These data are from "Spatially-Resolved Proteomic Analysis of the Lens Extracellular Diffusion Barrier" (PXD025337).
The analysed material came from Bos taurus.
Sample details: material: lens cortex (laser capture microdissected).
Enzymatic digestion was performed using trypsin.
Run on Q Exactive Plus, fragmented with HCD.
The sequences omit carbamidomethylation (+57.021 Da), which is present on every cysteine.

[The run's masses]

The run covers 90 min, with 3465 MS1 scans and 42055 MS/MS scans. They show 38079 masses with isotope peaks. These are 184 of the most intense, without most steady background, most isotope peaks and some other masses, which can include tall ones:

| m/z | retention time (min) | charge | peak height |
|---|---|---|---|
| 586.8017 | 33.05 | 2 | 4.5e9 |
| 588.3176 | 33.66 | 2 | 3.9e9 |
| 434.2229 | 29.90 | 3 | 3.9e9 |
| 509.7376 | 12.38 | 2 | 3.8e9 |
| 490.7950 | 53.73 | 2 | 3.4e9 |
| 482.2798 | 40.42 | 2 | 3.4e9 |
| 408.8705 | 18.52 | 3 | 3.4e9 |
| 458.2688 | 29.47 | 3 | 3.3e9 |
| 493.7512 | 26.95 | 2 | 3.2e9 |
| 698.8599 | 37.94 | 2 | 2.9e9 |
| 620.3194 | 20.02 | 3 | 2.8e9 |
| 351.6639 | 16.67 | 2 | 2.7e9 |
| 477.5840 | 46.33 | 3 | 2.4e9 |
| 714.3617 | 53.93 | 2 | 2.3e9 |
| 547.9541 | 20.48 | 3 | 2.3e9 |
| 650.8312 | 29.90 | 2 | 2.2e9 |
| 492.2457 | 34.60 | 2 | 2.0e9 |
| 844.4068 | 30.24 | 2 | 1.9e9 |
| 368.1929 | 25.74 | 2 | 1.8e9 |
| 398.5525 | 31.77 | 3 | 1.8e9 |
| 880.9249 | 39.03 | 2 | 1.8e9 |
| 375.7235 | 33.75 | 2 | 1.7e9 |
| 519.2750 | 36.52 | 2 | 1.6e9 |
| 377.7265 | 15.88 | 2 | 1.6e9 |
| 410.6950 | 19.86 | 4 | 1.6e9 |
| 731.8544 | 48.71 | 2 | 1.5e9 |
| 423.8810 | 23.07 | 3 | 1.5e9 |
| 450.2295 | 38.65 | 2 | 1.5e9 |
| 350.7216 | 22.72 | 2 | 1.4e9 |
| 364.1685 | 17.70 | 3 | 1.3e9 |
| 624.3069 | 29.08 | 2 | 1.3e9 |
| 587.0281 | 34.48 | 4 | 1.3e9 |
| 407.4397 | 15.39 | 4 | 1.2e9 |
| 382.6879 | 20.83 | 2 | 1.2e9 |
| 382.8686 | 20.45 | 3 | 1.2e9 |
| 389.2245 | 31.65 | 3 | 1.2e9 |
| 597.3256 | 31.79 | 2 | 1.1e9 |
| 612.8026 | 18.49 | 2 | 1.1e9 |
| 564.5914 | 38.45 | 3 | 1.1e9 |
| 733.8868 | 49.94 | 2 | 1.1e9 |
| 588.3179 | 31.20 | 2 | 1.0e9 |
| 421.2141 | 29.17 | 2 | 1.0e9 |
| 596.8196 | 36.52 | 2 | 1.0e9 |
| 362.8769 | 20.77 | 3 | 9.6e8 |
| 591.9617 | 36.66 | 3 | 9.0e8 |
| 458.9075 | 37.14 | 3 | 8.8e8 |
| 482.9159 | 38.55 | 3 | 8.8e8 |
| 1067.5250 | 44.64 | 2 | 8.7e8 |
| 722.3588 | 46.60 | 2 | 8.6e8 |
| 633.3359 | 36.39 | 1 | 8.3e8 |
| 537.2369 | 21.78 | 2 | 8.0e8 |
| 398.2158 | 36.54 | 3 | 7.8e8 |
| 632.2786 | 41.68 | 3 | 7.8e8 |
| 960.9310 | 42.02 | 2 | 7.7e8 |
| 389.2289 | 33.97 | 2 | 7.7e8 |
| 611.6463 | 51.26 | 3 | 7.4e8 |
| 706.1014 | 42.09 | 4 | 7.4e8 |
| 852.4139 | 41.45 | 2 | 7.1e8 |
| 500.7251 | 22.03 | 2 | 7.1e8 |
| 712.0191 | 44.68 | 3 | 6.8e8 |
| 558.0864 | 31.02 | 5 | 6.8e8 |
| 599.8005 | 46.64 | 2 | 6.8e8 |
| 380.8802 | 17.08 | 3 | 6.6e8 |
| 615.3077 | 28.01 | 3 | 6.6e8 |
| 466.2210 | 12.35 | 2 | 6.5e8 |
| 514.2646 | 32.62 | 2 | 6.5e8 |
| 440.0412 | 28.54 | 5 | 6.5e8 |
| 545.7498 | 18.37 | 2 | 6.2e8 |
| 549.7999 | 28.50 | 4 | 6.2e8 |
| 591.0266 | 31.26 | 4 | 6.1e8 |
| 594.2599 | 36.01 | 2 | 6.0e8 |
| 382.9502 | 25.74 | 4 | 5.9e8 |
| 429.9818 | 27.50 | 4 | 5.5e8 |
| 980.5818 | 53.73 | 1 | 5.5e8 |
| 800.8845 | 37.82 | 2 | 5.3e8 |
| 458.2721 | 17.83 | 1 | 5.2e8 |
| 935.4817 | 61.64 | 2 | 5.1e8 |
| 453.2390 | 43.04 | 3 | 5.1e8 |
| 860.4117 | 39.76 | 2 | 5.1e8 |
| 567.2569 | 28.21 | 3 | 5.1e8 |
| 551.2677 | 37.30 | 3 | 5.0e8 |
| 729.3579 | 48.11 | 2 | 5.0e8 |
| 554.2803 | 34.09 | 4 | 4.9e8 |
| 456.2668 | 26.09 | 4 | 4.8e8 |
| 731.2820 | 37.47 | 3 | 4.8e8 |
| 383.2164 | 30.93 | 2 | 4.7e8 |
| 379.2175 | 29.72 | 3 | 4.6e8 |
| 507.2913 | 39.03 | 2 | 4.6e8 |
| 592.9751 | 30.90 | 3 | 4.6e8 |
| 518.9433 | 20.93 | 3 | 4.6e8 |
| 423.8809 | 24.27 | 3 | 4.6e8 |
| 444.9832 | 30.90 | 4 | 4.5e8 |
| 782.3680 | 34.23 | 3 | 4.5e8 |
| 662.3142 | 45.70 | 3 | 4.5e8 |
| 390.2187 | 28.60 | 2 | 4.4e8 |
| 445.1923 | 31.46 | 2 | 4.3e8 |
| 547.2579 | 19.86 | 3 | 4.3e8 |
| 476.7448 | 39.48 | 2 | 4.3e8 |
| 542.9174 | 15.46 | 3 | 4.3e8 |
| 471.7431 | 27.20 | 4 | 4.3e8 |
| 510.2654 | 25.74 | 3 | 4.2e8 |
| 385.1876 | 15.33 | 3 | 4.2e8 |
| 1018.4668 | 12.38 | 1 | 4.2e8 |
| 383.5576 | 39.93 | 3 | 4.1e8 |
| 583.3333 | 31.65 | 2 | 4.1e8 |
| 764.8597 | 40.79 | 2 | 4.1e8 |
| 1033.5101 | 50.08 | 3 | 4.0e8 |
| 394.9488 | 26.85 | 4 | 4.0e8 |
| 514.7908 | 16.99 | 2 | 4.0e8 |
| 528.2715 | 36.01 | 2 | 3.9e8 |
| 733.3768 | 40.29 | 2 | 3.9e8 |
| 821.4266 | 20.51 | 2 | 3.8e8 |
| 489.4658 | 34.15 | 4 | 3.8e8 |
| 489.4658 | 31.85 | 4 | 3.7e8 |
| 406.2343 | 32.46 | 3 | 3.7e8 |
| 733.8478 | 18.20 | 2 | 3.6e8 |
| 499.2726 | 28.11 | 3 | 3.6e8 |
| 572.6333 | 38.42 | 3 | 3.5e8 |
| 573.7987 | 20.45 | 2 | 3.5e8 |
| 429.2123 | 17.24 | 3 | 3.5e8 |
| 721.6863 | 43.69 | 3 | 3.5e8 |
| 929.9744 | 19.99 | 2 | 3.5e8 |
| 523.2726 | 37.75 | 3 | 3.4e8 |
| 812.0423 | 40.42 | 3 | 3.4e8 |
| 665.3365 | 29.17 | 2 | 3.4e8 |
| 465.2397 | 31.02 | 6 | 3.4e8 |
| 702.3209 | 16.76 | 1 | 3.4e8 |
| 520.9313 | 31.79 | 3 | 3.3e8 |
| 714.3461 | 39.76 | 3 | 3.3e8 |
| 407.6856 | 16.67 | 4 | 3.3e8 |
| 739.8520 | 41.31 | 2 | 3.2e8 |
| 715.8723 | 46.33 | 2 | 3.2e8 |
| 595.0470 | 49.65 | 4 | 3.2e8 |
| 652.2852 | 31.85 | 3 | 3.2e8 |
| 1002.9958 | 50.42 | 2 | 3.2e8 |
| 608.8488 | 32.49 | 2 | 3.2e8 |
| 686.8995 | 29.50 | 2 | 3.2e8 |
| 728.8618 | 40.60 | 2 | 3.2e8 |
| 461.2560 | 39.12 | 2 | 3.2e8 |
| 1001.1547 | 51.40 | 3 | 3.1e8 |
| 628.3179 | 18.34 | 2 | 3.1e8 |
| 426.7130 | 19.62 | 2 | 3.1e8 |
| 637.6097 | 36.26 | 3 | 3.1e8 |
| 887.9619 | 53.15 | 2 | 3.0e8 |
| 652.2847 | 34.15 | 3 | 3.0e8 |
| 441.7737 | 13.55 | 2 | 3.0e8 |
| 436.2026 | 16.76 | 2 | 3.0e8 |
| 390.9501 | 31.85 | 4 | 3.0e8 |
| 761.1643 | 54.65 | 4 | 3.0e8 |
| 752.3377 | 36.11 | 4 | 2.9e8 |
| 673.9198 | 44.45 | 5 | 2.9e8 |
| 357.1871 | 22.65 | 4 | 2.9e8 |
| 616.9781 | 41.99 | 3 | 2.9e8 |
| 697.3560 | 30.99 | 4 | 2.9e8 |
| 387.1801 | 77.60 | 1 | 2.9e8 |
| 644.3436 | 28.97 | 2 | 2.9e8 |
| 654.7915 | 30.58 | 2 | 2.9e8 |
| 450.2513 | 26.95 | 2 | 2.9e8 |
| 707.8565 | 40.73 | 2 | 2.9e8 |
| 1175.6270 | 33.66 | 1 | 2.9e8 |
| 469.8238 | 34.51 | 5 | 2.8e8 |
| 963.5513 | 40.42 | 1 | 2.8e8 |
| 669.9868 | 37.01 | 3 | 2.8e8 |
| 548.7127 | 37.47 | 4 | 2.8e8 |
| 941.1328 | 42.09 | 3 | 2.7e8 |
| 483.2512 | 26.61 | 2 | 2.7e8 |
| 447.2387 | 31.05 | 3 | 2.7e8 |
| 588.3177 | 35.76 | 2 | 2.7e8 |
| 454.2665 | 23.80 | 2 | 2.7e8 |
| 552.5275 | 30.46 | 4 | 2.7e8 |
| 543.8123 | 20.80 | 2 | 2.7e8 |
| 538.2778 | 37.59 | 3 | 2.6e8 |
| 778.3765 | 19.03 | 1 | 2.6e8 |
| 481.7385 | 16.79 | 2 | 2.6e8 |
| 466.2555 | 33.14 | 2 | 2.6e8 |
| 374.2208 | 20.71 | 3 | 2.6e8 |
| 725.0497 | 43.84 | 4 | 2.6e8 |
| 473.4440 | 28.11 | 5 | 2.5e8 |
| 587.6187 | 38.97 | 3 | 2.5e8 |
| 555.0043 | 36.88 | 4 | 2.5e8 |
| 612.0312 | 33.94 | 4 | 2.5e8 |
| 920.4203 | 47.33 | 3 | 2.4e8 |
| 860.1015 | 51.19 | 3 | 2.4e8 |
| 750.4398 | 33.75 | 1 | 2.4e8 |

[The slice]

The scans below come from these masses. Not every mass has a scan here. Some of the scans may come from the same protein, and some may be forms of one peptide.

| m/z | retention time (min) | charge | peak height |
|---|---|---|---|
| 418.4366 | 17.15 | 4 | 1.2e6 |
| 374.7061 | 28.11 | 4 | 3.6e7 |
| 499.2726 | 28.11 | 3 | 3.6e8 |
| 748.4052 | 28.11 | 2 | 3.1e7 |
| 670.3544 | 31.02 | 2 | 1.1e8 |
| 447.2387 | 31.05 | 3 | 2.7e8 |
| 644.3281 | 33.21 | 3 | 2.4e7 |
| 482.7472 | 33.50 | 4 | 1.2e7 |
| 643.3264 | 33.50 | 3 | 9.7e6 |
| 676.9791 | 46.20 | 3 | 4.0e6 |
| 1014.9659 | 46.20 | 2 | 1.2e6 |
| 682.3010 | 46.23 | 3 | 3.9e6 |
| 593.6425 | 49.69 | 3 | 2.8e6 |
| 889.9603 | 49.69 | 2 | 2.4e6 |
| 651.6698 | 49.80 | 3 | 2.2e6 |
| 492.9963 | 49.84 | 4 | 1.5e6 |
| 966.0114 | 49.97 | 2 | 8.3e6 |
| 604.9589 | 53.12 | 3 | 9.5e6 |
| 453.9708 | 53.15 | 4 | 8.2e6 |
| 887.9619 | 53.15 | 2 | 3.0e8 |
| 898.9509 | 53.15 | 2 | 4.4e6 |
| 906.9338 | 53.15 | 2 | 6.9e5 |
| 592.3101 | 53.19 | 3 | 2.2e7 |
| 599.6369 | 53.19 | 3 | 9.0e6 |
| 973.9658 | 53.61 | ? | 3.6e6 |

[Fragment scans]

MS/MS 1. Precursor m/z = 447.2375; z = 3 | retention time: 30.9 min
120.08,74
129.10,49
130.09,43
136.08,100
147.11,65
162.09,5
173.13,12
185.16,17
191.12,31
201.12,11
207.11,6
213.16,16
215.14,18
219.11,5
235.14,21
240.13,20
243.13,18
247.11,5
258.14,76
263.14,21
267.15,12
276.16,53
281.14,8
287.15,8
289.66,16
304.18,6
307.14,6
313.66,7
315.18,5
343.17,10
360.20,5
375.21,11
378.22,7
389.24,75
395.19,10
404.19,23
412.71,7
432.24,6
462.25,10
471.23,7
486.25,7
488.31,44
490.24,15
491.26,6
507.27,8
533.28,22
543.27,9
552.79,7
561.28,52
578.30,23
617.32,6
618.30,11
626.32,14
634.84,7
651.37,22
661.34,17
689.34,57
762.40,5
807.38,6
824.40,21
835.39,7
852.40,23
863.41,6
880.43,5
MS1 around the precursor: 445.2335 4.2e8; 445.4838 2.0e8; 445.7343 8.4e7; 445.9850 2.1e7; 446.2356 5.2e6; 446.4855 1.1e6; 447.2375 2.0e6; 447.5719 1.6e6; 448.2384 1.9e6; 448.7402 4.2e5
Peptide candidates:
  AFRGEQYVLEK 99%
Peak annotations: F immonium = 120.08, y1-H2O = 129.10, y1-NH3 = 130.09, Y immonium = 136.08, y1 = 147.11, VL-CO internal = 185.16, a2 = 191.12, VL internal = 213.16, LE-CO internal = 215.14, b2 = 219.11, YV-CO internal = 235.14, LE internal = 243.13, y2-H2O = 258.14, YV internal = 263.14, y2 = 276.16, b5^2 = 281.14, FR internal = 304.18, RGE internal = 343.17, b3 = 375.21, y3 = 389.24, b4 = 432.24, RGEQ internal = 471.23, y4 = 488.31, FRGE internal = 490.24, a5 = 533.28, b5-H2O = 543.27, y9-NH3^2 = 552.79, b5 = 561.28, y10-NH3^2 = 626.32, y10^2 = 634.84, y5 = 651.37, a6 = 661.34, b6 = 689.34, y6-NH3 = 762.40, a7 = 824.40, b7 = 852.40

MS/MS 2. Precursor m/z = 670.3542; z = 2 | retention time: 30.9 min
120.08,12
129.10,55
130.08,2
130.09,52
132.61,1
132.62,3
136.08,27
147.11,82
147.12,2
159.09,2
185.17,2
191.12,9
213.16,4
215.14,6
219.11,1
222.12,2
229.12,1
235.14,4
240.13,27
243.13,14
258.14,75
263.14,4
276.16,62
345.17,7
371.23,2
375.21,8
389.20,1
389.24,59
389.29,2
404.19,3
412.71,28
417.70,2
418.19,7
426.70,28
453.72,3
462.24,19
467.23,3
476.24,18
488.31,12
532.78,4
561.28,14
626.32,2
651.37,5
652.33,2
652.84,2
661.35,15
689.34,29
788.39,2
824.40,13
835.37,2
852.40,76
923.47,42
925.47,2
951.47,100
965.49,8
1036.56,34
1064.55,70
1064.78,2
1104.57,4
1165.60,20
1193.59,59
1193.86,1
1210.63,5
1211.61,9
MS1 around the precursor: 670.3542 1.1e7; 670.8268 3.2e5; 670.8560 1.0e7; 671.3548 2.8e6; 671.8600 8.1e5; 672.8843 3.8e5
The same neutral mass as scan 1, in a different charge state and at about the same time. The peaks in common include scan 1's b5, b6, b7, y1, y2, y3, y4 and y5.
Peptide candidates:
  AFRGEQYVLEK 99%
Peak annotations: F immonium = 120.08, y1-H2O = 129.10, y1-NH3 = 130.09, Y immonium = 136.08, y1 = 147.11, VL-CO internal = 185.17, a2 = 191.12, VL internal = 213.16, LE-CO internal = 215.14, b2 = 219.11, YV-CO internal = 235.14, LE internal = 243.13, y2-H2O = 258.14, YV internal = 263.14, y2 = 276.16, b6^2 = 345.17, y3-H2O = 371.23, b3 = 375.21, y3 = 389.24, b7-H2O^2 = 417.70, b7-NH3^2 = 418.19, b7^2 = 426.70, b8-H2O^2 = 467.23, b8^2 = 476.24, y4 = 488.31, b9^2 = 532.78, b5 = 561.28, y10-NH3^2 = 626.32, y5 = 651.37, precursor-H2O^2 = 661.35, b6 = 689.34, a7 = 824.40, b7-NH3 = 835.37, b7 = 852.40, a8 = 923.47, b8 = 951.47, y8 = 965.49, a9 = 1036.56, b9 = 1064.55, y9-NH3 = 1104.57, a10 = 1165.60, b10 = 1193.59

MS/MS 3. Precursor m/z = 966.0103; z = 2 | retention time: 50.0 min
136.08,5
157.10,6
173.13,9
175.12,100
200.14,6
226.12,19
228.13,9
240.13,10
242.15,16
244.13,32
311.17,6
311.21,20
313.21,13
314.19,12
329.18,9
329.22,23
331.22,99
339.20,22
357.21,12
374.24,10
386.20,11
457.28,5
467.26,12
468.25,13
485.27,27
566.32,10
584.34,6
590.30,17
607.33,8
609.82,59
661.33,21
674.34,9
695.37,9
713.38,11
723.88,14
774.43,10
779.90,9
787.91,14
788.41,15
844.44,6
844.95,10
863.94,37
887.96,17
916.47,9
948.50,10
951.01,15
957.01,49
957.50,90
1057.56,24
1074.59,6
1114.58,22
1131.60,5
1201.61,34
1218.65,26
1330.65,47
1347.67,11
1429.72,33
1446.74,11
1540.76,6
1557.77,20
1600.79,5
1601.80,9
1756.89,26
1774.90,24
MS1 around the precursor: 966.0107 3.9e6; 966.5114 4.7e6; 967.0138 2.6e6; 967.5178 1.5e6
Peptide candidates:
  VGSIQVESGPWLAFERR 99%
Peak annotations: b2 = 157.10, y1 = 175.12, QV-CO internal = 200.14, b3-H2O = 226.12, QV internal = 228.13, IQ internal = 242.15, b3 = 244.13, SIQ-H2O internal = 311.17, y2-H2O = 313.21, y2-NH3 = 314.19, SIQ internal = 329.18, a4 = 329.22, y2 = 331.22, b4-H2O = 339.20, b4 = 357.21, GSIQ internal = 386.20, a5 = 457.28, b5-H2O = 467.26, b5-NH3 = 468.25, b5 = 485.27, b6 = 584.34, y4-NH3 = 590.30, y4 = 607.33, y10^2 = 609.82, y5-NH3 = 661.33, y11^2 = 674.34, b7-H2O = 695.37, b7 = 713.38, y12^2 = 723.88, y6-NH3 = 774.43, y13^2 = 787.91, y13^2 M+1 = 788.41, y14^2 = 844.44, y15^2 = 887.96, y16^2 = 916.47, precursor-H2O^2 = 957.01, precursor-NH3^2 = 957.50, y8-NH3 = 1057.56, y8 = 1074.59, y9-NH3 = 1114.58, y9 = 1131.60, y10-NH3 = 1201.61, y10 = 1218.65, y11-NH3 = 1330.65, y11 = 1347.67, y12-NH3 = 1429.72, y12 = 1446.74, y13-NH3 = 1557.77, b15 = 1600.79, b15 M+1 = 1601.80, b16 = 1756.89, y15 = 1774.90

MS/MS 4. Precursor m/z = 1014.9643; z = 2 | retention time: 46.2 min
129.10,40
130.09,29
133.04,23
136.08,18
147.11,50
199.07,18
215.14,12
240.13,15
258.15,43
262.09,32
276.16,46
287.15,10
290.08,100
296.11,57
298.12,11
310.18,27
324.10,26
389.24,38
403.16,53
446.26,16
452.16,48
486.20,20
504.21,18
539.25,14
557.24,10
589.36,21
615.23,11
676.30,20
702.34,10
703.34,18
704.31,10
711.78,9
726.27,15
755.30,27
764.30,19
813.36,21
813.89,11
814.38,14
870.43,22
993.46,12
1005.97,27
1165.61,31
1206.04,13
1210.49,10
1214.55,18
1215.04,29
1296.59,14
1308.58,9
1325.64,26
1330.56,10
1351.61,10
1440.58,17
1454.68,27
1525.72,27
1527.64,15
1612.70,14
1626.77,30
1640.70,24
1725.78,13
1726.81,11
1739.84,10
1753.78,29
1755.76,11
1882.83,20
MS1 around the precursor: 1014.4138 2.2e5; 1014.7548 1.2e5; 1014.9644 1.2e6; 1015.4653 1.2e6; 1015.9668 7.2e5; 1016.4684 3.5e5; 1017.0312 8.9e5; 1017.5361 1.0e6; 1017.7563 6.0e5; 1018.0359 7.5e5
Peptide candidates:
  CELTAECPNLTESLLEK, carrying a sodium ion in place of a proton (+21.982 Da) at an undetermined site 90%
Peak annotations: y1-H2O = 129.10, y1-NH3 = 130.09, a1 = 133.04, y1 = 147.11, LT internal = 215.14, y2-H2O = 258.15, a2 = 262.09, y2 = 276.16, b2 = 290.08, y3 = 389.24, b3 = 403.16, b4-H2O = 486.20, b4 = 504.21, b5-H2O = 557.24, y5 = 589.36, b6 = 726.27, y14^2 = 813.89, y15^2 = 870.43, precursor-H2O^2 = 1005.97, b10 = 1210.49, b12 = 1440.58, y12 = 1454.68, y13 = 1525.72, a14 = 1612.70, y14 = 1626.77, b14 = 1640.70, a15 = 1725.78, y15 = 1739.84, b15 = 1753.78, b16 = 1882.83

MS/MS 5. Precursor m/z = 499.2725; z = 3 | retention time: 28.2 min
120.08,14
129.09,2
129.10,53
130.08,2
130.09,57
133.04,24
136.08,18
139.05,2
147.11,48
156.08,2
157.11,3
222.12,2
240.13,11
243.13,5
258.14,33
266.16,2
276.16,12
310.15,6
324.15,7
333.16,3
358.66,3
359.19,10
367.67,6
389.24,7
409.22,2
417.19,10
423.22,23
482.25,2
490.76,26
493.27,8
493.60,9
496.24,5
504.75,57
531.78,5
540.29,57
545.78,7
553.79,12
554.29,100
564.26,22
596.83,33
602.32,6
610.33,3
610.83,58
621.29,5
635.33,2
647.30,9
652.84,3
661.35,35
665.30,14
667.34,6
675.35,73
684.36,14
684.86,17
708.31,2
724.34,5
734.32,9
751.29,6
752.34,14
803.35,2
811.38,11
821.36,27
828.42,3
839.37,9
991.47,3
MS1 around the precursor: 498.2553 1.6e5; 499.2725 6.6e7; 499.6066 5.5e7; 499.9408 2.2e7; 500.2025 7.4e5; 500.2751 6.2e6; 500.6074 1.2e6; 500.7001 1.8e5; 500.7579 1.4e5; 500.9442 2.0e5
Relative to scan 2, this peptide measures about 156.10 Da heavier. Recurring here: scan 2's y1, y2 and y3. Shifted by that mass, divided by the ion's charge: that scan's b6^2 to 423.22 (b7^2 here), b7^2 to 504.75 (b8^2 here), b8^2 to 554.29 (b9^2 here), b9^2 to 610.83 (b10^2 here).
Peptide candidates:
  RAFRGEQYVLEK 99%
Peak annotations: F immonium = 120.08, y1-H2O = 129.10, y1-NH3 = 130.09, Y immonium = 136.08, y1 = 147.11, LE internal = 243.13, y2-H2O = 258.14, b4^2 = 266.16, y2 = 276.16, b6^2 = 359.19, y3 = 389.24, b7^2 = 423.22, precursor-H2O^3 = 493.27, precursor-NH3^3 = 493.60, b8-NH3^2 = 496.24, b8^2 = 504.75, b9-NH3^2 = 545.78, b9^2 = 554.29, b10-NH3^2 = 602.32, b10^2 = 610.83, y11-H2O^2 = 661.35, b11^2 = 675.35, b7-NH3 = 828.42, b8-NH3 = 991.47

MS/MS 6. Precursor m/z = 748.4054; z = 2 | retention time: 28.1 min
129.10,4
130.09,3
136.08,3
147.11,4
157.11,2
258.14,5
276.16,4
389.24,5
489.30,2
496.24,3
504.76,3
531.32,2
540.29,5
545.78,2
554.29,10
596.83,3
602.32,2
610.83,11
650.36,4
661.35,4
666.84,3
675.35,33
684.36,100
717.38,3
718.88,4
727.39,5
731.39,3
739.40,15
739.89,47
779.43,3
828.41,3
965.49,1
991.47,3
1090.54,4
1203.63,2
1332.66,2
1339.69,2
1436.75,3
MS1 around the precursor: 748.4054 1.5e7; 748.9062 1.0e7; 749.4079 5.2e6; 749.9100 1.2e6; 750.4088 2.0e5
Same neutral mass as scan 5, in a different charge state and at about the same time. Recurring here: that scan's b8^2, b9^2, b10^2, b11^2, y1, y2 and y3.
Peptide candidates:
  RAFRGEQYVLEK 99%
Peak annotations: y1-H2O = 129.10, y1-NH3 = 130.09, Y immonium = 136.08, y1 = 147.11, y2-H2O = 258.14, y2 = 276.16, y3 = 389.24, b8-NH3^2 = 496.24, b8^2 = 504.76, b4 = 531.32, b9-NH3^2 = 545.78, b9^2 = 554.29, b10-NH3^2 = 602.32, b10^2 = 610.83, y11-H2O^2 = 661.35, b11-NH3^2 = 666.84, b11^2 = 675.35, b6 = 717.38, precursor-H2O^2 = 739.40, precursor-NH3^2 = 739.89, y6 = 779.43, b7-NH3 = 828.41, y8 = 965.49, b8-NH3 = 991.47, b9-NH3 = 1090.54, b10-NH3 = 1203.63, b11-NH3 = 1332.66, y11 = 1339.69

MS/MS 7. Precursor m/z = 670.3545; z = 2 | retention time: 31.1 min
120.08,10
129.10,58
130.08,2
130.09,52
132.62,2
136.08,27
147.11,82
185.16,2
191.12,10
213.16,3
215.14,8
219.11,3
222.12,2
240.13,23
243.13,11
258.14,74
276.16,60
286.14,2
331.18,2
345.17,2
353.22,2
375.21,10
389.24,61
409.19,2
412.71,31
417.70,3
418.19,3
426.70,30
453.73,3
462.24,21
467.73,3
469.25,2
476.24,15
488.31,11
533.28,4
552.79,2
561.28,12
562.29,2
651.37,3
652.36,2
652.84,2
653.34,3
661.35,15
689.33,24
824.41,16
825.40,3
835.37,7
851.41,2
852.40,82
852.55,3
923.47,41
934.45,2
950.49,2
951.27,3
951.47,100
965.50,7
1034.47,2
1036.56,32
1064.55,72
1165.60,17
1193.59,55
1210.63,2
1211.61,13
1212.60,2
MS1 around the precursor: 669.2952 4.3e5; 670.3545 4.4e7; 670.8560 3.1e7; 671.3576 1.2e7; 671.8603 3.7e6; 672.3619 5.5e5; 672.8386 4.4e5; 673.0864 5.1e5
Same precursor as scan 2 and at about the same time. Shared peaks include scan 2's b9, b10, y1, y2, y3, y4, y5 and y8.
Peptide candidates:
  AFRGEQYVLEK 99%
Peak annotations: F immonium = 120.08, y1-H2O = 129.10, y1-NH3 = 130.09, Y immonium = 136.08, y1 = 147.11, VL-CO internal = 185.16, a2 = 191.12, VL internal = 213.16, LE-CO internal = 215.14, b2 = 219.11, LE internal = 243.13, y2-H2O = 258.14, y2 = 276.16, b6^2 = 345.17, b3 = 375.21, y3 = 389.24, b7-H2O^2 = 417.70, b7-NH3^2 = 418.19, b7^2 = 426.70, b8-NH3^2 = 467.73, b8^2 = 476.24, y4 = 488.31, a5 = 533.28, b5 = 561.28, y5 = 651.37, precursor-H2O^2 = 661.35, b6 = 689.33, a7 = 824.41, b7-NH3 = 835.37, b7 = 852.40, a8 = 923.47, b8-NH3 = 934.45, b8 = 951.47, y8 = 965.50, a9 = 1036.56, b9 = 1064.55, a10 = 1165.60, b10 = 1193.59

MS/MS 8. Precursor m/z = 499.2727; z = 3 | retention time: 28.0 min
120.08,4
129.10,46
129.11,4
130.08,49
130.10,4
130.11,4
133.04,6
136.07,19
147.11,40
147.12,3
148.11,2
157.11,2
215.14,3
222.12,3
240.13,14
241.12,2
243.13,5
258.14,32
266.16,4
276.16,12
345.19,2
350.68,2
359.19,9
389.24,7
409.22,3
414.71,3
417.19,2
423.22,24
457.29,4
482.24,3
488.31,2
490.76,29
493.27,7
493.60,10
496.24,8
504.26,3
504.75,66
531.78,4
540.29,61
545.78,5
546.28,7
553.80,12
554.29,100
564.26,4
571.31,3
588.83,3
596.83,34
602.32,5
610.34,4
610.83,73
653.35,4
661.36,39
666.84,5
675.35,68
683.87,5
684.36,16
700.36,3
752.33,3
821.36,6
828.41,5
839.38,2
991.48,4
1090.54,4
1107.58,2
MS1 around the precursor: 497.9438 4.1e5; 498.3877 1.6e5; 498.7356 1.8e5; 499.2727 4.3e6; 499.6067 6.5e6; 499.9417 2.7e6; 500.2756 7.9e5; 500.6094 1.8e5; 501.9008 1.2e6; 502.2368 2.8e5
The same neutral mass as scan 6, in a different charge state and at about the same time. Recurring here: that scan's b8^2, b9^2, b10^2, b11^2, y1, y2 and y3.
Peptide candidates:
  RAFRGEQYVLEK 99%
Peak annotations: F immonium = 120.08, a1 = 129.11, y1-NH3 = 130.08, Y immonium = 136.07, y1 = 147.11, y1 M+1 = 148.11, LE-CO internal = 215.14, LE internal = 243.13, y2-H2O = 258.14, b4^2 = 266.16, y2 = 276.16, b6-NH3^2 = 350.68, b6^2 = 359.19, y3 = 389.24, b7-NH3^2 = 414.71, b7^2 = 423.22, y4 = 488.31, precursor-H2O^3 = 493.27, precursor-NH3^3 = 493.60, b8-NH3^2 = 496.24, b8^2 = 504.75, b9-NH3^2 = 545.78, b9^2 = 554.29, b5-NH3 = 571.31, b10-NH3^2 = 602.32, b10^2 = 610.83, y11-H2O^2 = 661.36, b11-NH3^2 = 666.84, b11^2 = 675.35, b7-NH3 = 828.41, b8-NH3 = 991.48, b9-NH3 = 1090.54

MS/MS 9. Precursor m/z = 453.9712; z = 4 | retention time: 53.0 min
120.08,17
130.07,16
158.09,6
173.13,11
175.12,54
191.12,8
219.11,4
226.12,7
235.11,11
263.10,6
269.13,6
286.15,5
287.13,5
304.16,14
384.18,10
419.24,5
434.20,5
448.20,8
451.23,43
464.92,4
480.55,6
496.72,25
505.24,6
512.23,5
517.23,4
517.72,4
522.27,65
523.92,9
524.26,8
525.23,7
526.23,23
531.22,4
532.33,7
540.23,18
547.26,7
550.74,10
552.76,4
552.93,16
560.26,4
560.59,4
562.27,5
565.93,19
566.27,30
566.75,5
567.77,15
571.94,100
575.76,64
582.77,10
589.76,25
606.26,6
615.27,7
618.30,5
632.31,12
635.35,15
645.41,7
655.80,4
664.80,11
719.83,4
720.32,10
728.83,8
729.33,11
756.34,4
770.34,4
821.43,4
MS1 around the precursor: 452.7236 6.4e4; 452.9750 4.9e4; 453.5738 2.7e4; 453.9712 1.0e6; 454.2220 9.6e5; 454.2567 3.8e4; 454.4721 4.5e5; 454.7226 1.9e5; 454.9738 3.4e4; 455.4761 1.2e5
Compared with scan 3, this peptide measures about 118.15 Da lighter. Recurring here: that scan's y1. Shifted by that mass, divided by the ion's charge: scan 3's y11^2 to 615.27 (y10^2 here), y12^2 to 664.80 (y11^2 here), y13^2 to 728.83 (y12^2 here).
Peptide candidates:
  VGSIQVESGPWLAFER plus a calcium ion in place of two protons (+37.947 Da), site not determined 90%
Peak annotations: F immonium = 120.08, y1-NH3 = 158.09, y1 = 175.12, y3^2 = 226.12, y2-H2O = 286.15, y2-NH3 = 287.13, y2 = 304.16, y3-NH3 = 434.20, y3 = 451.23, y4-NH3 = 505.24, y4 = 522.27, y10-H2O^2 = 606.26, y10^2 = 615.27, y5 = 635.35, y11-H2O^2 = 655.80, y11^2 = 664.80, y12-H2O^2 = 719.83, y12-NH3^2 = 720.32, y12^2 = 728.83, y12^2 M+1 = 729.33, y6 = 821.43

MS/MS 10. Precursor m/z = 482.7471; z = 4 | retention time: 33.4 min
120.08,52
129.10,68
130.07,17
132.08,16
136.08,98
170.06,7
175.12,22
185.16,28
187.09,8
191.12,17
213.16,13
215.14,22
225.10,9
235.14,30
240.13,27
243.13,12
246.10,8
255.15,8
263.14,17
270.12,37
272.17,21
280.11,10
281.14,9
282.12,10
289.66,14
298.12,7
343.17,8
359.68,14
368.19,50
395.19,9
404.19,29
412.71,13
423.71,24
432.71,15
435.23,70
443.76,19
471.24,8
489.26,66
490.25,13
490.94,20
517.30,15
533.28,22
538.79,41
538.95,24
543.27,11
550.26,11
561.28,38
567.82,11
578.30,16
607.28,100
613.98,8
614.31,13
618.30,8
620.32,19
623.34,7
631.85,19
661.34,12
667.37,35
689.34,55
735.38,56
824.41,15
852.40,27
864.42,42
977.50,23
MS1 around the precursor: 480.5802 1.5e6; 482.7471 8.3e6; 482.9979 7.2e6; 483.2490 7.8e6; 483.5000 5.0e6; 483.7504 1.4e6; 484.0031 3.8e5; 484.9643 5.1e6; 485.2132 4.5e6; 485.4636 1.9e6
Against scan 7, the neutral mass is about 588.26 Da heavier. Recurring here: scan 7's b5, b6 and b7. Shifted by that mass: scan 7's y1 to 735.38 (y6 here), y2 to 864.42 (y7 here), y3 to 977.50 (y8 here).
Peptide candidates:
  AFRGEQYVLEKGDYPR 99%
Peak annotations: F immonium = 120.08, Y immonium = 136.08, y1 = 175.12, VL-CO internal = 185.16, a2 = 191.12, VL internal = 213.16, LE-CO internal = 215.14, YV-CO internal = 235.14, LE internal = 243.13, y2-NH3 = 255.15, YV internal = 263.14, y2 = 272.17, b5^2 = 281.14, RGE internal = 343.17, y6-NH3^2 = 359.68, y6^2 = 368.19, y7-H2O^2 = 423.71, y7^2 = 432.71, y3 = 435.23, y8^2 = 489.26, a5 = 533.28, y9^2 = 538.79, b5-H2O = 543.27, y4 = 550.26, b5 = 561.28, y5 = 607.28, y10^2 = 620.32, a6 = 661.34, b6 = 689.34, y6 = 735.38, a7 = 824.41, b7 = 852.40, y7 = 864.42, y8 = 977.50

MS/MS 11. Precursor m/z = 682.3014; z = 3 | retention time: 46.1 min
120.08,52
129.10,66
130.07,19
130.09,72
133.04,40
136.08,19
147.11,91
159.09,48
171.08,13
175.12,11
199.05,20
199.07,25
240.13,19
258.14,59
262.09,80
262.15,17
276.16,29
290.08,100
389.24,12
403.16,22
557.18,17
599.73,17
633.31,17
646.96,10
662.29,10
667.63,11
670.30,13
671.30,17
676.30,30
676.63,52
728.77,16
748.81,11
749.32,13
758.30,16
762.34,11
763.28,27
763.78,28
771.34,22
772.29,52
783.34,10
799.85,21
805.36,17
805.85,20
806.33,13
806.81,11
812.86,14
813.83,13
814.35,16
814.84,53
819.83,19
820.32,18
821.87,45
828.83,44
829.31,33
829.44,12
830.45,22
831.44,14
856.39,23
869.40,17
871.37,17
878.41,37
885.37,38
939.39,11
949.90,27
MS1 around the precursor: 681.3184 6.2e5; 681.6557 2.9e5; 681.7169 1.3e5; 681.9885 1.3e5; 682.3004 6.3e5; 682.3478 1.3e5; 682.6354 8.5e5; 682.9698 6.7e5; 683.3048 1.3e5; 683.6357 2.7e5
Peptide candidates:
  CELTAECPNLTESLLEK and a calcium ion in place of two protons (+37.947 Da), position not fixed by the fragments 40%
Peak annotations: y1-H2O = 129.10, y2-NH3^2 = 130.07, y1-NH3 = 130.09, a1 = 133.04, y1 = 147.11, y2-H2O = 258.14, a2 = 262.09, y2 = 276.16, b2 = 290.08, y3 = 389.24, b3 = 403.16, precursor-H2O^3 = 676.30, precursor-NH3^3 = 676.63, y13-H2O^2 = 762.34, y13^2 = 771.34, y14-H2O^2 = 812.86, y14^2 = 821.87, y15-H2O^2 = 869.40, y15^2 = 878.41

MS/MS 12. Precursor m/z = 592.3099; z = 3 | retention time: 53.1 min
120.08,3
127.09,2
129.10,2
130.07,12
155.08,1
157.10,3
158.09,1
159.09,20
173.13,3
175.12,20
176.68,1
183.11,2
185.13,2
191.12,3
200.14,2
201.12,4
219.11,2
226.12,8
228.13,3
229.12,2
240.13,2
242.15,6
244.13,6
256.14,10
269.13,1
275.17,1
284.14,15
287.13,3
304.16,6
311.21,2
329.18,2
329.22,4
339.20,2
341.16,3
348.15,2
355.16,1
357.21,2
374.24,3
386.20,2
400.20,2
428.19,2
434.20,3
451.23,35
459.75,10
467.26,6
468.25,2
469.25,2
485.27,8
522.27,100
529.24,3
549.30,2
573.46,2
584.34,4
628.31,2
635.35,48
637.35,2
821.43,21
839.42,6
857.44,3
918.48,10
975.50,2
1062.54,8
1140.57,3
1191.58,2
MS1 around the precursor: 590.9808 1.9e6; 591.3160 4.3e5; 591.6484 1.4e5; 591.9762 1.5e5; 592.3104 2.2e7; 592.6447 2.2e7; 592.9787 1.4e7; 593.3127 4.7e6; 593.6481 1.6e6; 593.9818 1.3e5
Against scan 9, this peptide measures about 37.95 Da lighter. Shared peaks include that scan's y1, y2, y3, y3^2, y4, y5 and y6.
Peptide candidates:
  VGSIQVESGPWLAFER 99%
Peak annotations: F immonium = 120.08, GP-CO internal = 127.09, a2 = 129.10, GP internal = 155.08, b2 = 157.10, y1-NH3 = 158.09, W immonium = 159.09, SI-CO internal = 173.13, y1 = 175.12, SI-H2O internal = 183.11, LA internal = 185.13, AF-CO internal = 191.12, QV-CO internal = 200.14, SI internal = 201.12, AF internal = 219.11, y3^2 = 226.12, QV internal = 228.13, VE internal = 229.12, IQ internal = 242.15, b3 = 244.13, PW-CO internal = 256.14, PW internal = 284.14, y2-NH3 = 287.13, y2 = 304.16, SIQ internal = 329.18, a4 = 329.22, b4-H2O = 339.20, GPW internal = 341.16, AFE internal = 348.15, b4 = 357.21, GSIQ internal = 386.20, SGPW internal = 428.19, y3-NH3 = 434.20, y3 = 451.23, y7^2 = 459.75, b5-H2O = 467.26, b5 = 485.27, y4 = 522.27, b6 = 584.34, y5 = 635.35, y6 = 821.43, b9-H2O = 839.42, b9 = 857.44, y7 = 918.48, y8 = 975.50, y9 = 1062.54, b11 = 1140.57, y10 = 1191.58

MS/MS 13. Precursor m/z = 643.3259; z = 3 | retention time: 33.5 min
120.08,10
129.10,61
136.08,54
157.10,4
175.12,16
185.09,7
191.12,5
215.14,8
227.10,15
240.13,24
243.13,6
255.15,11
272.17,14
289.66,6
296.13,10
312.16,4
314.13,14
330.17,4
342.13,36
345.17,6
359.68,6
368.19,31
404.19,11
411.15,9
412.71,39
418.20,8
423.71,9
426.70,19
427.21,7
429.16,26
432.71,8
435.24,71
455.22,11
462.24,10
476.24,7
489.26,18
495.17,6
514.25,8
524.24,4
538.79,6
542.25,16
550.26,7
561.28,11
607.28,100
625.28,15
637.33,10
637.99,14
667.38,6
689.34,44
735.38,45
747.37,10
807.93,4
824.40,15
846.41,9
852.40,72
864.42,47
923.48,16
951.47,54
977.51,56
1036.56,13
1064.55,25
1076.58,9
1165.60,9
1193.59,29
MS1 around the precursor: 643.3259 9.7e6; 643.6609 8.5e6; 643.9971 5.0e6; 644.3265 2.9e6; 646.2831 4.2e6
Same neutral mass as scan 10, at another charge and at about the same time. Recurring here: that scan's y5, y6, y6^2, y7, y7^2, y8, y8^2 and y9^2.
Peptide candidates:
  AFRGEQYVLEKGDYPR 99%
Peak annotations: F immonium = 120.08, Y immonium = 136.08, y1 = 175.12, a2 = 191.12, LE-CO internal = 215.14, LE internal = 243.13, y2-NH3 = 255.15, y2 = 272.17, b6^2 = 345.17, y6-NH3^2 = 359.68, y6^2 = 368.19, y7-H2O^2 = 423.71, b7^2 = 426.70, y7^2 = 432.71, y3 = 435.24, b8^2 = 476.24, y8^2 = 489.26, y9^2 = 538.79, y4 = 550.26, b5 = 561.28, y5 = 607.28, precursor-H2O^3 = 637.33, b6 = 689.34, y6 = 735.38, b13^2 = 747.37, a7 = 824.40, y7-H2O = 846.41, b7 = 852.40, y7 = 864.42, a8 = 923.48, b8 = 951.47, y8 = 977.51, a9 = 1036.56, b9 = 1064.55, y9 = 1076.58, a10 = 1165.60, b10 = 1193.59

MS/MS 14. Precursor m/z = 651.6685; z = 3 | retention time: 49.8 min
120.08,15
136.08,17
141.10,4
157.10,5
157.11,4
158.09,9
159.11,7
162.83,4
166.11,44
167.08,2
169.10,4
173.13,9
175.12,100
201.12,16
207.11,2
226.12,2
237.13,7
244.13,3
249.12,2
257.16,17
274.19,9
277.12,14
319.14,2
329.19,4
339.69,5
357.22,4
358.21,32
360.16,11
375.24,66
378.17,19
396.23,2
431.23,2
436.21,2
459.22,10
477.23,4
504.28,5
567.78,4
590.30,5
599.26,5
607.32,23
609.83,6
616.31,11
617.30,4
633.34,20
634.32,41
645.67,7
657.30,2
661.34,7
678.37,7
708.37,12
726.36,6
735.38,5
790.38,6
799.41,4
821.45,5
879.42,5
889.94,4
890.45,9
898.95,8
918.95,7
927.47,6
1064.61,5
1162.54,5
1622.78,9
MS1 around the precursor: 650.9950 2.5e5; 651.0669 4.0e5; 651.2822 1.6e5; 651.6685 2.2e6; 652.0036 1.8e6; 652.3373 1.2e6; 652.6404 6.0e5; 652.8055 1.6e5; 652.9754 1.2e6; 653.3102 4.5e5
Relative to scan 3, the neutral mass is about 21.98 Da heavier. Recurring here: scan 3's b2, b3, y1, y4 and y10^2. Shifted by that mass, divided by the ion's charge: that scan's b15 to 1622.78, y15^2 to 898.95, y16^2 to 927.47.
Peptide candidates:
  VGSIQVESGPWLAFERR with a sodium ion in place of a proton (+21.982 Da) (unlocalised) 90%
Peak annotations: F immonium = 120.08, b2 = 157.10, y1-H2O = 157.11, y1-NH3 = 158.09, y2^2 = 166.11, SI-CO internal = 173.13, y1 = 175.12, SI internal = 201.12, b3-H2O = 226.12, b3 = 244.13, FE-CO internal = 249.12, FE internal = 277.12, y5^2 = 339.69, y6^2 = 396.23, y4-NH3 = 590.30, y4 = 607.32, y10^2 = 609.83, precursor-H2O^3 = 645.67, y5-NH3 = 661.34, y5 = 678.37, y12-NH3^2 = 726.36, b7 = 735.38, y13-NH3^2 = 790.38, b9 = 879.42, b16^2 = 889.94, y15-NH3^2 = 890.45, y15^2 = 898.95, y16-NH3^2 = 918.95, y16^2 = 927.47, b11 = 1162.54, b15 = 1622.78

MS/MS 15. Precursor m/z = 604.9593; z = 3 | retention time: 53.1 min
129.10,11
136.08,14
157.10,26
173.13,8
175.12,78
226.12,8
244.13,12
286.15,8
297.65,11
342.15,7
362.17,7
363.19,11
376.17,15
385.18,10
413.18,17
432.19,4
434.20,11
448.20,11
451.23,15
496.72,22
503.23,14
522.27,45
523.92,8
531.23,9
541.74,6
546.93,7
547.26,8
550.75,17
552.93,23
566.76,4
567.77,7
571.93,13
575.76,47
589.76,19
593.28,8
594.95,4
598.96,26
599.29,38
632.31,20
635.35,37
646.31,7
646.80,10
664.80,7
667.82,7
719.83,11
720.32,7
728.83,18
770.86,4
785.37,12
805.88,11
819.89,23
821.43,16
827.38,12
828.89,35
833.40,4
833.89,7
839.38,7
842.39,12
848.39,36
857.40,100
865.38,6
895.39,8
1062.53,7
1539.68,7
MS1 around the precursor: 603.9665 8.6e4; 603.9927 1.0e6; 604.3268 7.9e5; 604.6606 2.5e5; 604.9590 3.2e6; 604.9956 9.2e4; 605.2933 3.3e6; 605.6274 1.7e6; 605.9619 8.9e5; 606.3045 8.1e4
Same neutral mass as scan 9, at another charge and at about the same time. Shared peaks include scan 9's y1, y3, y3^2, y4, y5, y6, y11^2 and y12^2.
Peptide candidates:
  VGSIQVESGPWLAFER with a calcium ion in place of two protons (+37.947 Da) (unlocalised) 90%
Peak annotations: a2 = 129.10, b2 = 157.10, y1 = 175.12, y3^2 = 226.12, b3 = 244.13, y2-H2O = 286.15, y3-NH3 = 434.20, y3 = 451.23, y4 = 522.27, y13^3 = 523.92, y14^3 = 552.93, y15^3 = 571.93, precursor-H2O^3 = 598.96, precursor-H2O^3 M+1 = 599.29, y5 = 635.35, y11^2 = 664.80, y12-H2O^2 = 719.83, y12-NH3^2 = 720.32, y12^2 = 728.83, y13^2 = 785.37, y14-H2O^2 = 819.89, y6 = 821.43, y14^2 = 828.89, y15-H2O^2 = 848.39, y15^2 = 857.40, b9 = 895.39, y9 = 1062.53

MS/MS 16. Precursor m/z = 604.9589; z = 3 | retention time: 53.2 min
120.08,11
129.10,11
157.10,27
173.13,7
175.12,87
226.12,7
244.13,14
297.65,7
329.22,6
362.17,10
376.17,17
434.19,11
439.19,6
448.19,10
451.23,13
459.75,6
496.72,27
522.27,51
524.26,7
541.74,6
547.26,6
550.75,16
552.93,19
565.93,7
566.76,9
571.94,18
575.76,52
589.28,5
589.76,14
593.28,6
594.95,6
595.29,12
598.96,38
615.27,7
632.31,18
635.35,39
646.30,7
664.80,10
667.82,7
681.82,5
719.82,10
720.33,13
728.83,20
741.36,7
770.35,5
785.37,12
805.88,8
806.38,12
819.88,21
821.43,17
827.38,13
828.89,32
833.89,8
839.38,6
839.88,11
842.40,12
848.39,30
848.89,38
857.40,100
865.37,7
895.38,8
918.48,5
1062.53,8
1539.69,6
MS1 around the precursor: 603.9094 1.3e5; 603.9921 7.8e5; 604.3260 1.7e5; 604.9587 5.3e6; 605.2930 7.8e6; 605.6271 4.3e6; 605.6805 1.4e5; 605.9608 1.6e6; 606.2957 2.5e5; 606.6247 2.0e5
Same neutral mass as scan 9, in a different charge state and at about the same time. Shared peaks include that scan's y3, y3^2, y4, y5, y6, y10^2, y11^2 and y12^2.
Peptide candidates:
  VGSIQVESGPWLAFER and a calcium ion in place of two protons (+37.947 Da), position not fixed by the fragments 90%
Peak annotations: F immonium = 120.08, a2 = 129.10, b2 = 157.10, y1 = 175.12, y3^2 = 226.12, b3 = 244.13, y3 = 451.23, y7^2 = 459.75, y4 = 522.27, y14^3 = 552.93, y15^3 = 571.94, precursor-H2O^3 = 598.96, y10^2 = 615.27, y5 = 635.35, y11^2 = 664.80, y12-H2O^2 = 719.82, y12-H2O^2 M+1 = 720.33, y12^2 = 728.83, y13^2 = 785.37, y14-H2O^2 = 819.88, y6 = 821.43, y14^2 = 828.89, y15-H2O^2 = 848.39, y15-NH3^2 = 848.89, y15^2 = 857.40, b9 = 895.38, y7 = 918.48, y9 = 1062.53

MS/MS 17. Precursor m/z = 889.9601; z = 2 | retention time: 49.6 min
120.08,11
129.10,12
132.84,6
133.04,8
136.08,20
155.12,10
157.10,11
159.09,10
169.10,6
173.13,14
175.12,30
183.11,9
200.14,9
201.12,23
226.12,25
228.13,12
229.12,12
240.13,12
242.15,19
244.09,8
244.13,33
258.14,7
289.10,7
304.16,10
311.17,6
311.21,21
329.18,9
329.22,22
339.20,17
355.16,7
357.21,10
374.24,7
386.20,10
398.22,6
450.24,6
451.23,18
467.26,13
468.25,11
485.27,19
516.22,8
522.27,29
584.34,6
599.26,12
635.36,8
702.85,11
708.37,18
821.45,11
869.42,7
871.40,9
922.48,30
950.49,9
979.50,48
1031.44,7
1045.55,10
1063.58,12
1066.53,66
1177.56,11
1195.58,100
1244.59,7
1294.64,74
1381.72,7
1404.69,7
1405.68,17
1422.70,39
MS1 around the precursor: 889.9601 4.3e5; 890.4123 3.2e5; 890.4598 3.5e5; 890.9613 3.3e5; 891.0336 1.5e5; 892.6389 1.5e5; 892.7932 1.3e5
Relative to scan 12, this peptide measures about 4.00 Da heavier. Shared peaks include scan 12's b4, b5, b6, y1, y2, y3, y4 and y5. Shifted by that mass: scan 12's y7 to 922.48, y8 to 979.50, y9 to 1066.53, y10 to 1195.58.
Peptide candidates:
  VGSIQVESGPW(kyn)LAFER 85%
Peak annotations: F immonium = 120.08, a2 = 129.10, b2 = 157.10, W immonium = 159.09, SI-CO internal = 173.13, y1 = 175.12, SI-H2O internal = 183.11, QV-CO internal = 200.14, SI internal = 201.12, b3-H2O = 226.12, QV internal = 228.13, VE internal = 229.12, IQ internal = 242.15, b3 = 244.13, y2 = 304.16, SIQ-H2O internal = 311.17, SIQ internal = 329.18, a4 = 329.22, b4-H2O = 339.20, b4 = 357.21, GSIQ internal = 386.20, y3 = 451.23, b5-H2O = 467.26, b5-NH3 = 468.25, b5 = 485.27, y4 = 522.27, b6 = 584.34, y5 = 635.36, y12-H2O^2 = 702.85, y7 = 922.48, y8 = 979.50, y9 = 1066.53, y10-H2O = 1177.56, y10 = 1195.58, y11 = 1294.64, y12-H2O = 1404.69, y12-NH3 = 1405.68, y12 = 1422.70

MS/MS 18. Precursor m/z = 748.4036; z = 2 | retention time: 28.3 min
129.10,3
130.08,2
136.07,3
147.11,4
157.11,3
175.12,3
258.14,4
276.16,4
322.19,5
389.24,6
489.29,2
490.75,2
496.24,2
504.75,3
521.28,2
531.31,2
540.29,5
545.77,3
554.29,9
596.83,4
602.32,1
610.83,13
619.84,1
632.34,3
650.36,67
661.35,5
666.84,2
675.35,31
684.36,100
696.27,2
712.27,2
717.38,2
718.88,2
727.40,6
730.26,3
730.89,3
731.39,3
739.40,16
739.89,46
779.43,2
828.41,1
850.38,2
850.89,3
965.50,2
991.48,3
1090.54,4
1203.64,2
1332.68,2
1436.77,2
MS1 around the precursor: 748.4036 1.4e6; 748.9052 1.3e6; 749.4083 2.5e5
The same neutral mass as scan 5, at another charge and at about the same time. Shared peaks include scan 5's b8^2, b9^2, b10^2, b11^2, y1, y2 and y3.
Peptide candidates:
  RAFRGEQYVLEK 99%
Peak annotations: y1-NH3 = 130.08, Y immonium = 136.07, y1 = 147.11, y2-H2O = 258.14, y2 = 276.16, y3 = 389.24, b8-NH3^2 = 496.24, b8^2 = 504.75, b4 = 531.31, b9-NH3^2 = 545.77, b9^2 = 554.29, b10-NH3^2 = 602.32, b10^2 = 610.83, y11-H2O^2 = 661.35, b11-NH3^2 = 666.84, b11^2 = 675.35, b6 = 717.38, precursor-H2O^2 = 739.40, precursor-NH3^2 = 739.89, y6 = 779.43, b7-NH3 = 828.41, y8 = 965.50, b8-NH3 = 991.48, b9-NH3 = 1090.54, b11-NH3 = 1332.68

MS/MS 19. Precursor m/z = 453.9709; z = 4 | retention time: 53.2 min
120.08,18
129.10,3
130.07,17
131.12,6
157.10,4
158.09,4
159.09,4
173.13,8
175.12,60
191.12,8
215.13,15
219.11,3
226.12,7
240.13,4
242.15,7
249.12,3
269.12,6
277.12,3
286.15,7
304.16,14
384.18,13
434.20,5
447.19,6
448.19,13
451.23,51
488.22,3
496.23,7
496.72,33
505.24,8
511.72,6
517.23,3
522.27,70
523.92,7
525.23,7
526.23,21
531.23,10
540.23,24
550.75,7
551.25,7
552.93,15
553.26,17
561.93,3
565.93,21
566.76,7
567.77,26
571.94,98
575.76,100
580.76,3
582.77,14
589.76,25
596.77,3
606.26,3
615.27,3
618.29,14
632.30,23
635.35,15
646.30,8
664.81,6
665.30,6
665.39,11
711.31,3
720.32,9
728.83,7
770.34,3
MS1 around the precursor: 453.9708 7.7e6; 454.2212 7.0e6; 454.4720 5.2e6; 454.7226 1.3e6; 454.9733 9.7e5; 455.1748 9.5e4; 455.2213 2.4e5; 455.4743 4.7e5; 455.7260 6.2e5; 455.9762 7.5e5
The same neutral mass as scan 16, in a different charge state and at about the same time. Recurring here: scan 16's y1, y3, y3^2, y4, y5, y10^2, y11^2 and y12^2.
Peptide candidates:
  VGSIQVESGPWLAFER with a calcium ion in place of two protons (+37.947 Da) (unlocalised) 90%
Peak annotations: F immonium = 120.08, a2 = 129.10, b2 = 157.10, y1-NH3 = 158.09, W immonium = 159.09, y1 = 175.12, y3^2 = 226.12, y2-H2O = 286.15, y2 = 304.16, y3-NH3 = 434.20, y3 = 451.23, y4-NH3 = 505.24, y4 = 522.27, y10-H2O^2 = 606.26, y10^2 = 615.27, y5 = 635.35, y11^2 = 664.81, y12-NH3^2 = 720.32, y12^2 = 728.83

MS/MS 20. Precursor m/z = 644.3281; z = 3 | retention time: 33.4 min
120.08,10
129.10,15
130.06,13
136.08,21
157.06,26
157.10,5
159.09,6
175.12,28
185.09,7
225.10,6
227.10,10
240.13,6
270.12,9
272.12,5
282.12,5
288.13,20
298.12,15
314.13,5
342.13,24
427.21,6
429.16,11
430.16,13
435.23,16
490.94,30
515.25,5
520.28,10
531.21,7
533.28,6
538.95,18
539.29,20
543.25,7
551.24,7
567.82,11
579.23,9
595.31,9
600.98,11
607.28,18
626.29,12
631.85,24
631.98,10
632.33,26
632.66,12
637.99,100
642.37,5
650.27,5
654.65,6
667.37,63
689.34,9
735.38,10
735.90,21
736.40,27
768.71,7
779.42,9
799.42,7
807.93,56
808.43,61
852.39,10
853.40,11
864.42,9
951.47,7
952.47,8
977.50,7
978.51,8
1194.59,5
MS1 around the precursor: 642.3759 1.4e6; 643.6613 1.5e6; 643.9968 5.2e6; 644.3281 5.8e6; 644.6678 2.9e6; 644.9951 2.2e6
Peptide candidates:
  AFRGEQYVLEKGDYPR as its M+3 isotope 90%
  EWGSHAQTFQVQSIRR as its M+1 isotope 5%
The evidence is split between these peptides.
Peak annotations (top candidate): F immonium = 120.08, Y immonium = 136.08, y1 = 175.12, y3 = 435.23, y5 = 607.28, b6 = 689.34, y6 = 735.38, b7 = 852.39, b7 M+1 = 853.40, y7 = 864.42, b8 = 951.47, b8 M+1 = 952.47, y8 = 977.50, y8 M+1 = 978.51

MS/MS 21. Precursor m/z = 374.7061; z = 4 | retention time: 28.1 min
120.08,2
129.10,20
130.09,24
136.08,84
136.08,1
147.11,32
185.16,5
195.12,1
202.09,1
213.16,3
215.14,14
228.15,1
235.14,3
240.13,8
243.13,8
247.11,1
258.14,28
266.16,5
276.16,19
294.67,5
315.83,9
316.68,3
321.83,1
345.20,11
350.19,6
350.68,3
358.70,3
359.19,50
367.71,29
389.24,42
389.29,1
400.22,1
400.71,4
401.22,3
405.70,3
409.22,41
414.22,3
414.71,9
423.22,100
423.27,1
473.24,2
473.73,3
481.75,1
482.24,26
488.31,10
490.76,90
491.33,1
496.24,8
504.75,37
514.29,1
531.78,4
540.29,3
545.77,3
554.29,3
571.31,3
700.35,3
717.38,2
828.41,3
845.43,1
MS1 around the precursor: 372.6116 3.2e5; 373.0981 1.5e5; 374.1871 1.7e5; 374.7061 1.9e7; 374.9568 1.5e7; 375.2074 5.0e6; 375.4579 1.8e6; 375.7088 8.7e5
The same neutral mass as scan 5, in a different charge state and at about the same time. Shared peaks include that scan's b4^2, b6^2, b7^2, b8^2, b9^2, y1, y2 and y3.
Peptide candidates:
  RAFRGEQYVLEK 99%
Peak annotations: F immonium = 120.08, y1-H2O = 129.10, y1-NH3 = 130.09, Y immonium = 136.08, y1 = 147.11, VL-CO internal = 185.16, y3^2 = 195.12, VL internal = 213.16, LE-CO internal = 215.14, b2 = 228.15, LE internal = 243.13, y2-H2O = 258.14, b4^2 = 266.16, y2 = 276.16, b5^2 = 294.67, b6-H2O^2 = 350.19, b6-NH3^2 = 350.68, b6^2 = 359.19, y3 = 389.24, b7-H2O^2 = 414.22, b7-NH3^2 = 414.71, b7^2 = 423.22, y4 = 488.31, b8-NH3^2 = 496.24, b8^2 = 504.75, b4-NH3 = 514.29, b9-NH3^2 = 545.77, b9^2 = 554.29, b5-NH3 = 571.31, b6-NH3 = 700.35, b6 = 717.38, b7-NH3 = 828.41, b7 = 845.43

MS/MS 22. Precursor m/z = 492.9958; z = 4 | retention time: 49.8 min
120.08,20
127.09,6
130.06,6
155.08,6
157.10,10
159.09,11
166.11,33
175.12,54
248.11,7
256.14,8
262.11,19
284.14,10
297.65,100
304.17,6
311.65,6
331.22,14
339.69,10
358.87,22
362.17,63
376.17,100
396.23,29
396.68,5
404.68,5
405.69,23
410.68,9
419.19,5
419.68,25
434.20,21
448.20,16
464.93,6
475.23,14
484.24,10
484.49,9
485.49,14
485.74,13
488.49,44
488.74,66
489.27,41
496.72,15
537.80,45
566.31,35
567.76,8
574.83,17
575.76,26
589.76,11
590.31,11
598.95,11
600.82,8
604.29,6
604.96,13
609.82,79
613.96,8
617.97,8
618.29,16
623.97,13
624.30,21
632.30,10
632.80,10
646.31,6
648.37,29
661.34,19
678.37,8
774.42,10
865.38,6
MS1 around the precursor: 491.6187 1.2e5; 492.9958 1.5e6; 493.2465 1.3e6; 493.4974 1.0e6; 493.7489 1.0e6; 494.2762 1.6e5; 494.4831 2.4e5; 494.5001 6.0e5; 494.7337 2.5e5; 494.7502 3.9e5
Relative to scan 3, the neutral mass is about 37.95 Da heavier. Shared peaks include scan 3's b2, y1, y2 and y10^2.
Peptide candidates:
  VGSIQVESGPWLAFERR + a calcium ion in place of two protons (+37.947 Da) (site open) 90%
Peak annotations: F immonium = 120.08, GP-CO internal = 127.09, GP internal = 155.08, b2 = 157.10, W immonium = 159.09, y2^2 = 166.11, y1 = 175.12, PW-CO internal = 256.14, PW internal = 284.14, y4^2 = 304.17, y2 = 331.22, y5^2 = 339.69, y8^3 = 358.87, y6^2 = 396.23, precursor-H2O^4 = 488.49, precursor-NH3^4 = 488.74, y7^2 = 489.27, y8^2 = 537.80, y9^2 = 566.31, y4-NH3 = 590.31, y10-H2O^2 = 600.82, y15^3 = 604.96, y10^2 = 609.82, y16^3 = 623.97, y16^3 M+1 = 624.30, y5-NH3 = 661.34, y5 = 678.37, y6-NH3 = 774.42

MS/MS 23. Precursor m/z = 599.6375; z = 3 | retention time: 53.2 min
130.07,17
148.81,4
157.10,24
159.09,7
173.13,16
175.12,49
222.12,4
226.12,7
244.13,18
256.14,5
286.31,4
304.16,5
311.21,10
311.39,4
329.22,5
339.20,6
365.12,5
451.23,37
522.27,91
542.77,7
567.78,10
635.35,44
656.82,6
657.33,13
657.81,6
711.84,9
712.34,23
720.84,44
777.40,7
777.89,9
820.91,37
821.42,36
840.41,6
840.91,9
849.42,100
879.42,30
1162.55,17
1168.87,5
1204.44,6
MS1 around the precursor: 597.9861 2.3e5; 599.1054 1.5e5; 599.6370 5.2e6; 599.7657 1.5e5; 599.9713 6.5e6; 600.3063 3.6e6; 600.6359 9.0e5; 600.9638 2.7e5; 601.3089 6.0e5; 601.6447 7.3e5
Relative to scan 12, this peptide measures about 21.98 Da heavier. Recurring here: scan 12's b2, b3, y1, y2, y3, y3^2, y4 and y5. Moved by the same mass: that scan's b9 to 879.42, b11 to 1162.55.
Peptide candidates:
  VGSIQVESGPWLAFER + a sodium ion in place of a proton (+21.982 Da) (site open) 90%
Peak annotations: b2 = 157.10, W immonium = 159.09, y1 = 175.12, y3^2 = 226.12, b3 = 244.13, y2 = 304.16, b4-H2O = 339.20, y3 = 451.23, y4 = 522.27, y5 = 635.35, y11^2 = 656.82, y12-H2O^2 = 711.84, y12-NH3^2 = 712.34, y12^2 = 720.84, y13^2 = 777.40, y13^2 M+1 = 777.89, y14^2 = 820.91, y15-H2O^2 = 840.41, y15-NH3^2 = 840.91, y15^2 = 849.42, b9 = 879.42, b11 = 1162.55

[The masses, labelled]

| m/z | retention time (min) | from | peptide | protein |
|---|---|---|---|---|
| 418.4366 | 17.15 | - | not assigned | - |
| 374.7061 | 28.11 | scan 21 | RAFRGEQYVLEK | CRYBB3 |
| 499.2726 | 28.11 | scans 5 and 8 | RAFRGEQYVLEK | CRYBB3 |
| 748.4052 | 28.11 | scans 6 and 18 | RAFRGEQYVLEK | CRYBB3 |
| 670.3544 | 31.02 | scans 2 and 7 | AFRGEQYVLEK | CRYBB3 |
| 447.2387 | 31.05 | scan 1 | AFRGEQYVLEK | CRYBB3 |
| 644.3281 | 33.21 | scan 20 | AFRGEQYVLEKGDYPR as its M+3 isotope | CRYBB3 |
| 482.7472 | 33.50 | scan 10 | AFRGEQYVLEKGDYPR | CRYBB3 |
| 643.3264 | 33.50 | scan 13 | AFRGEQYVLEKGDYPR | CRYBB3 |
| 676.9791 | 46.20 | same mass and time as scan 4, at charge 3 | CELTAECPNLTESLLEK, carrying a sodium ion in place of a proton (+21.982 Da) at an undetermined site | CRYBB3 |
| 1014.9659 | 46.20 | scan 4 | CELTAECPNLTESLLEK plus a sodium ion in place of a proton (+21.982 Da), site not determined | CRYBB3 |
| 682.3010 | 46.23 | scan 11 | CELTAECPNLTESLLEK + a calcium ion in place of two protons (+37.947 Da) (site open) (only a guess) | CRYBB3, if the peptide is right |
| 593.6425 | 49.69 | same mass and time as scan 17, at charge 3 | VGSIQVESGPW(kyn)LAFER | CRYBB3 |
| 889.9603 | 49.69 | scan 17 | VGSIQVESGPW(kyn)LAFER | CRYBB3 |
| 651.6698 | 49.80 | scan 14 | VGSIQVESGPWLAFERR, carrying a sodium ion in place of a proton (+21.982 Da) at an undetermined site | CRYBB3 |
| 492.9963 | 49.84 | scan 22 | VGSIQVESGPWLAFERR, carrying a calcium ion in place of two protons (+37.947 Da) at an undetermined site | CRYBB3 |
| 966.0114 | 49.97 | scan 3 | VGSIQVESGPWLAFERR | CRYBB3 |
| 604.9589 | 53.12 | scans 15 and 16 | VGSIQVESGPWLAFER + a calcium ion in place of two protons (+37.947 Da) (site open) | CRYBB3 |
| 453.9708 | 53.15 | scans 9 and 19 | VGSIQVESGPWLAFER, carrying a calcium ion in place of two protons (+37.947 Da) at an undetermined site | CRYBB3 |
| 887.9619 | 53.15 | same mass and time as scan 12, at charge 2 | VGSIQVESGPWLAFER | CRYBB3 |
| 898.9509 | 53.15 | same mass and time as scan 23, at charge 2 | VGSIQVESGPWLAFER and a sodium ion in place of a proton (+21.982 Da), position not fixed by the fragments | CRYBB3 |
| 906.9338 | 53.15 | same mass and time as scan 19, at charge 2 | VGSIQVESGPWLAFER, carrying a calcium ion in place of two protons (+37.947 Da) at an undetermined site | CRYBB3 |
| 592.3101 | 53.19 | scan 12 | VGSIQVESGPWLAFER | CRYBB3 |
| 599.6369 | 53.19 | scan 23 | VGSIQVESGPWLAFER and a sodium ion in place of a proton (+21.982 Da), position not fixed by the fragments | CRYBB3 |
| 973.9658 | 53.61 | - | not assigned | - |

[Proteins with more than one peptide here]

- Scans 1, 2, 3, 4, 5, 6, 7, 8, 9, 10, 12, 13, 14, 15, 16, 17, 18, 19, 20, 21, 22 and 23: 6 peptides of Beta-crystallin B3 (CRYBB3, P19141). These scans cover residues 39-88 of its 211 residues. Scan 11 may belong here too.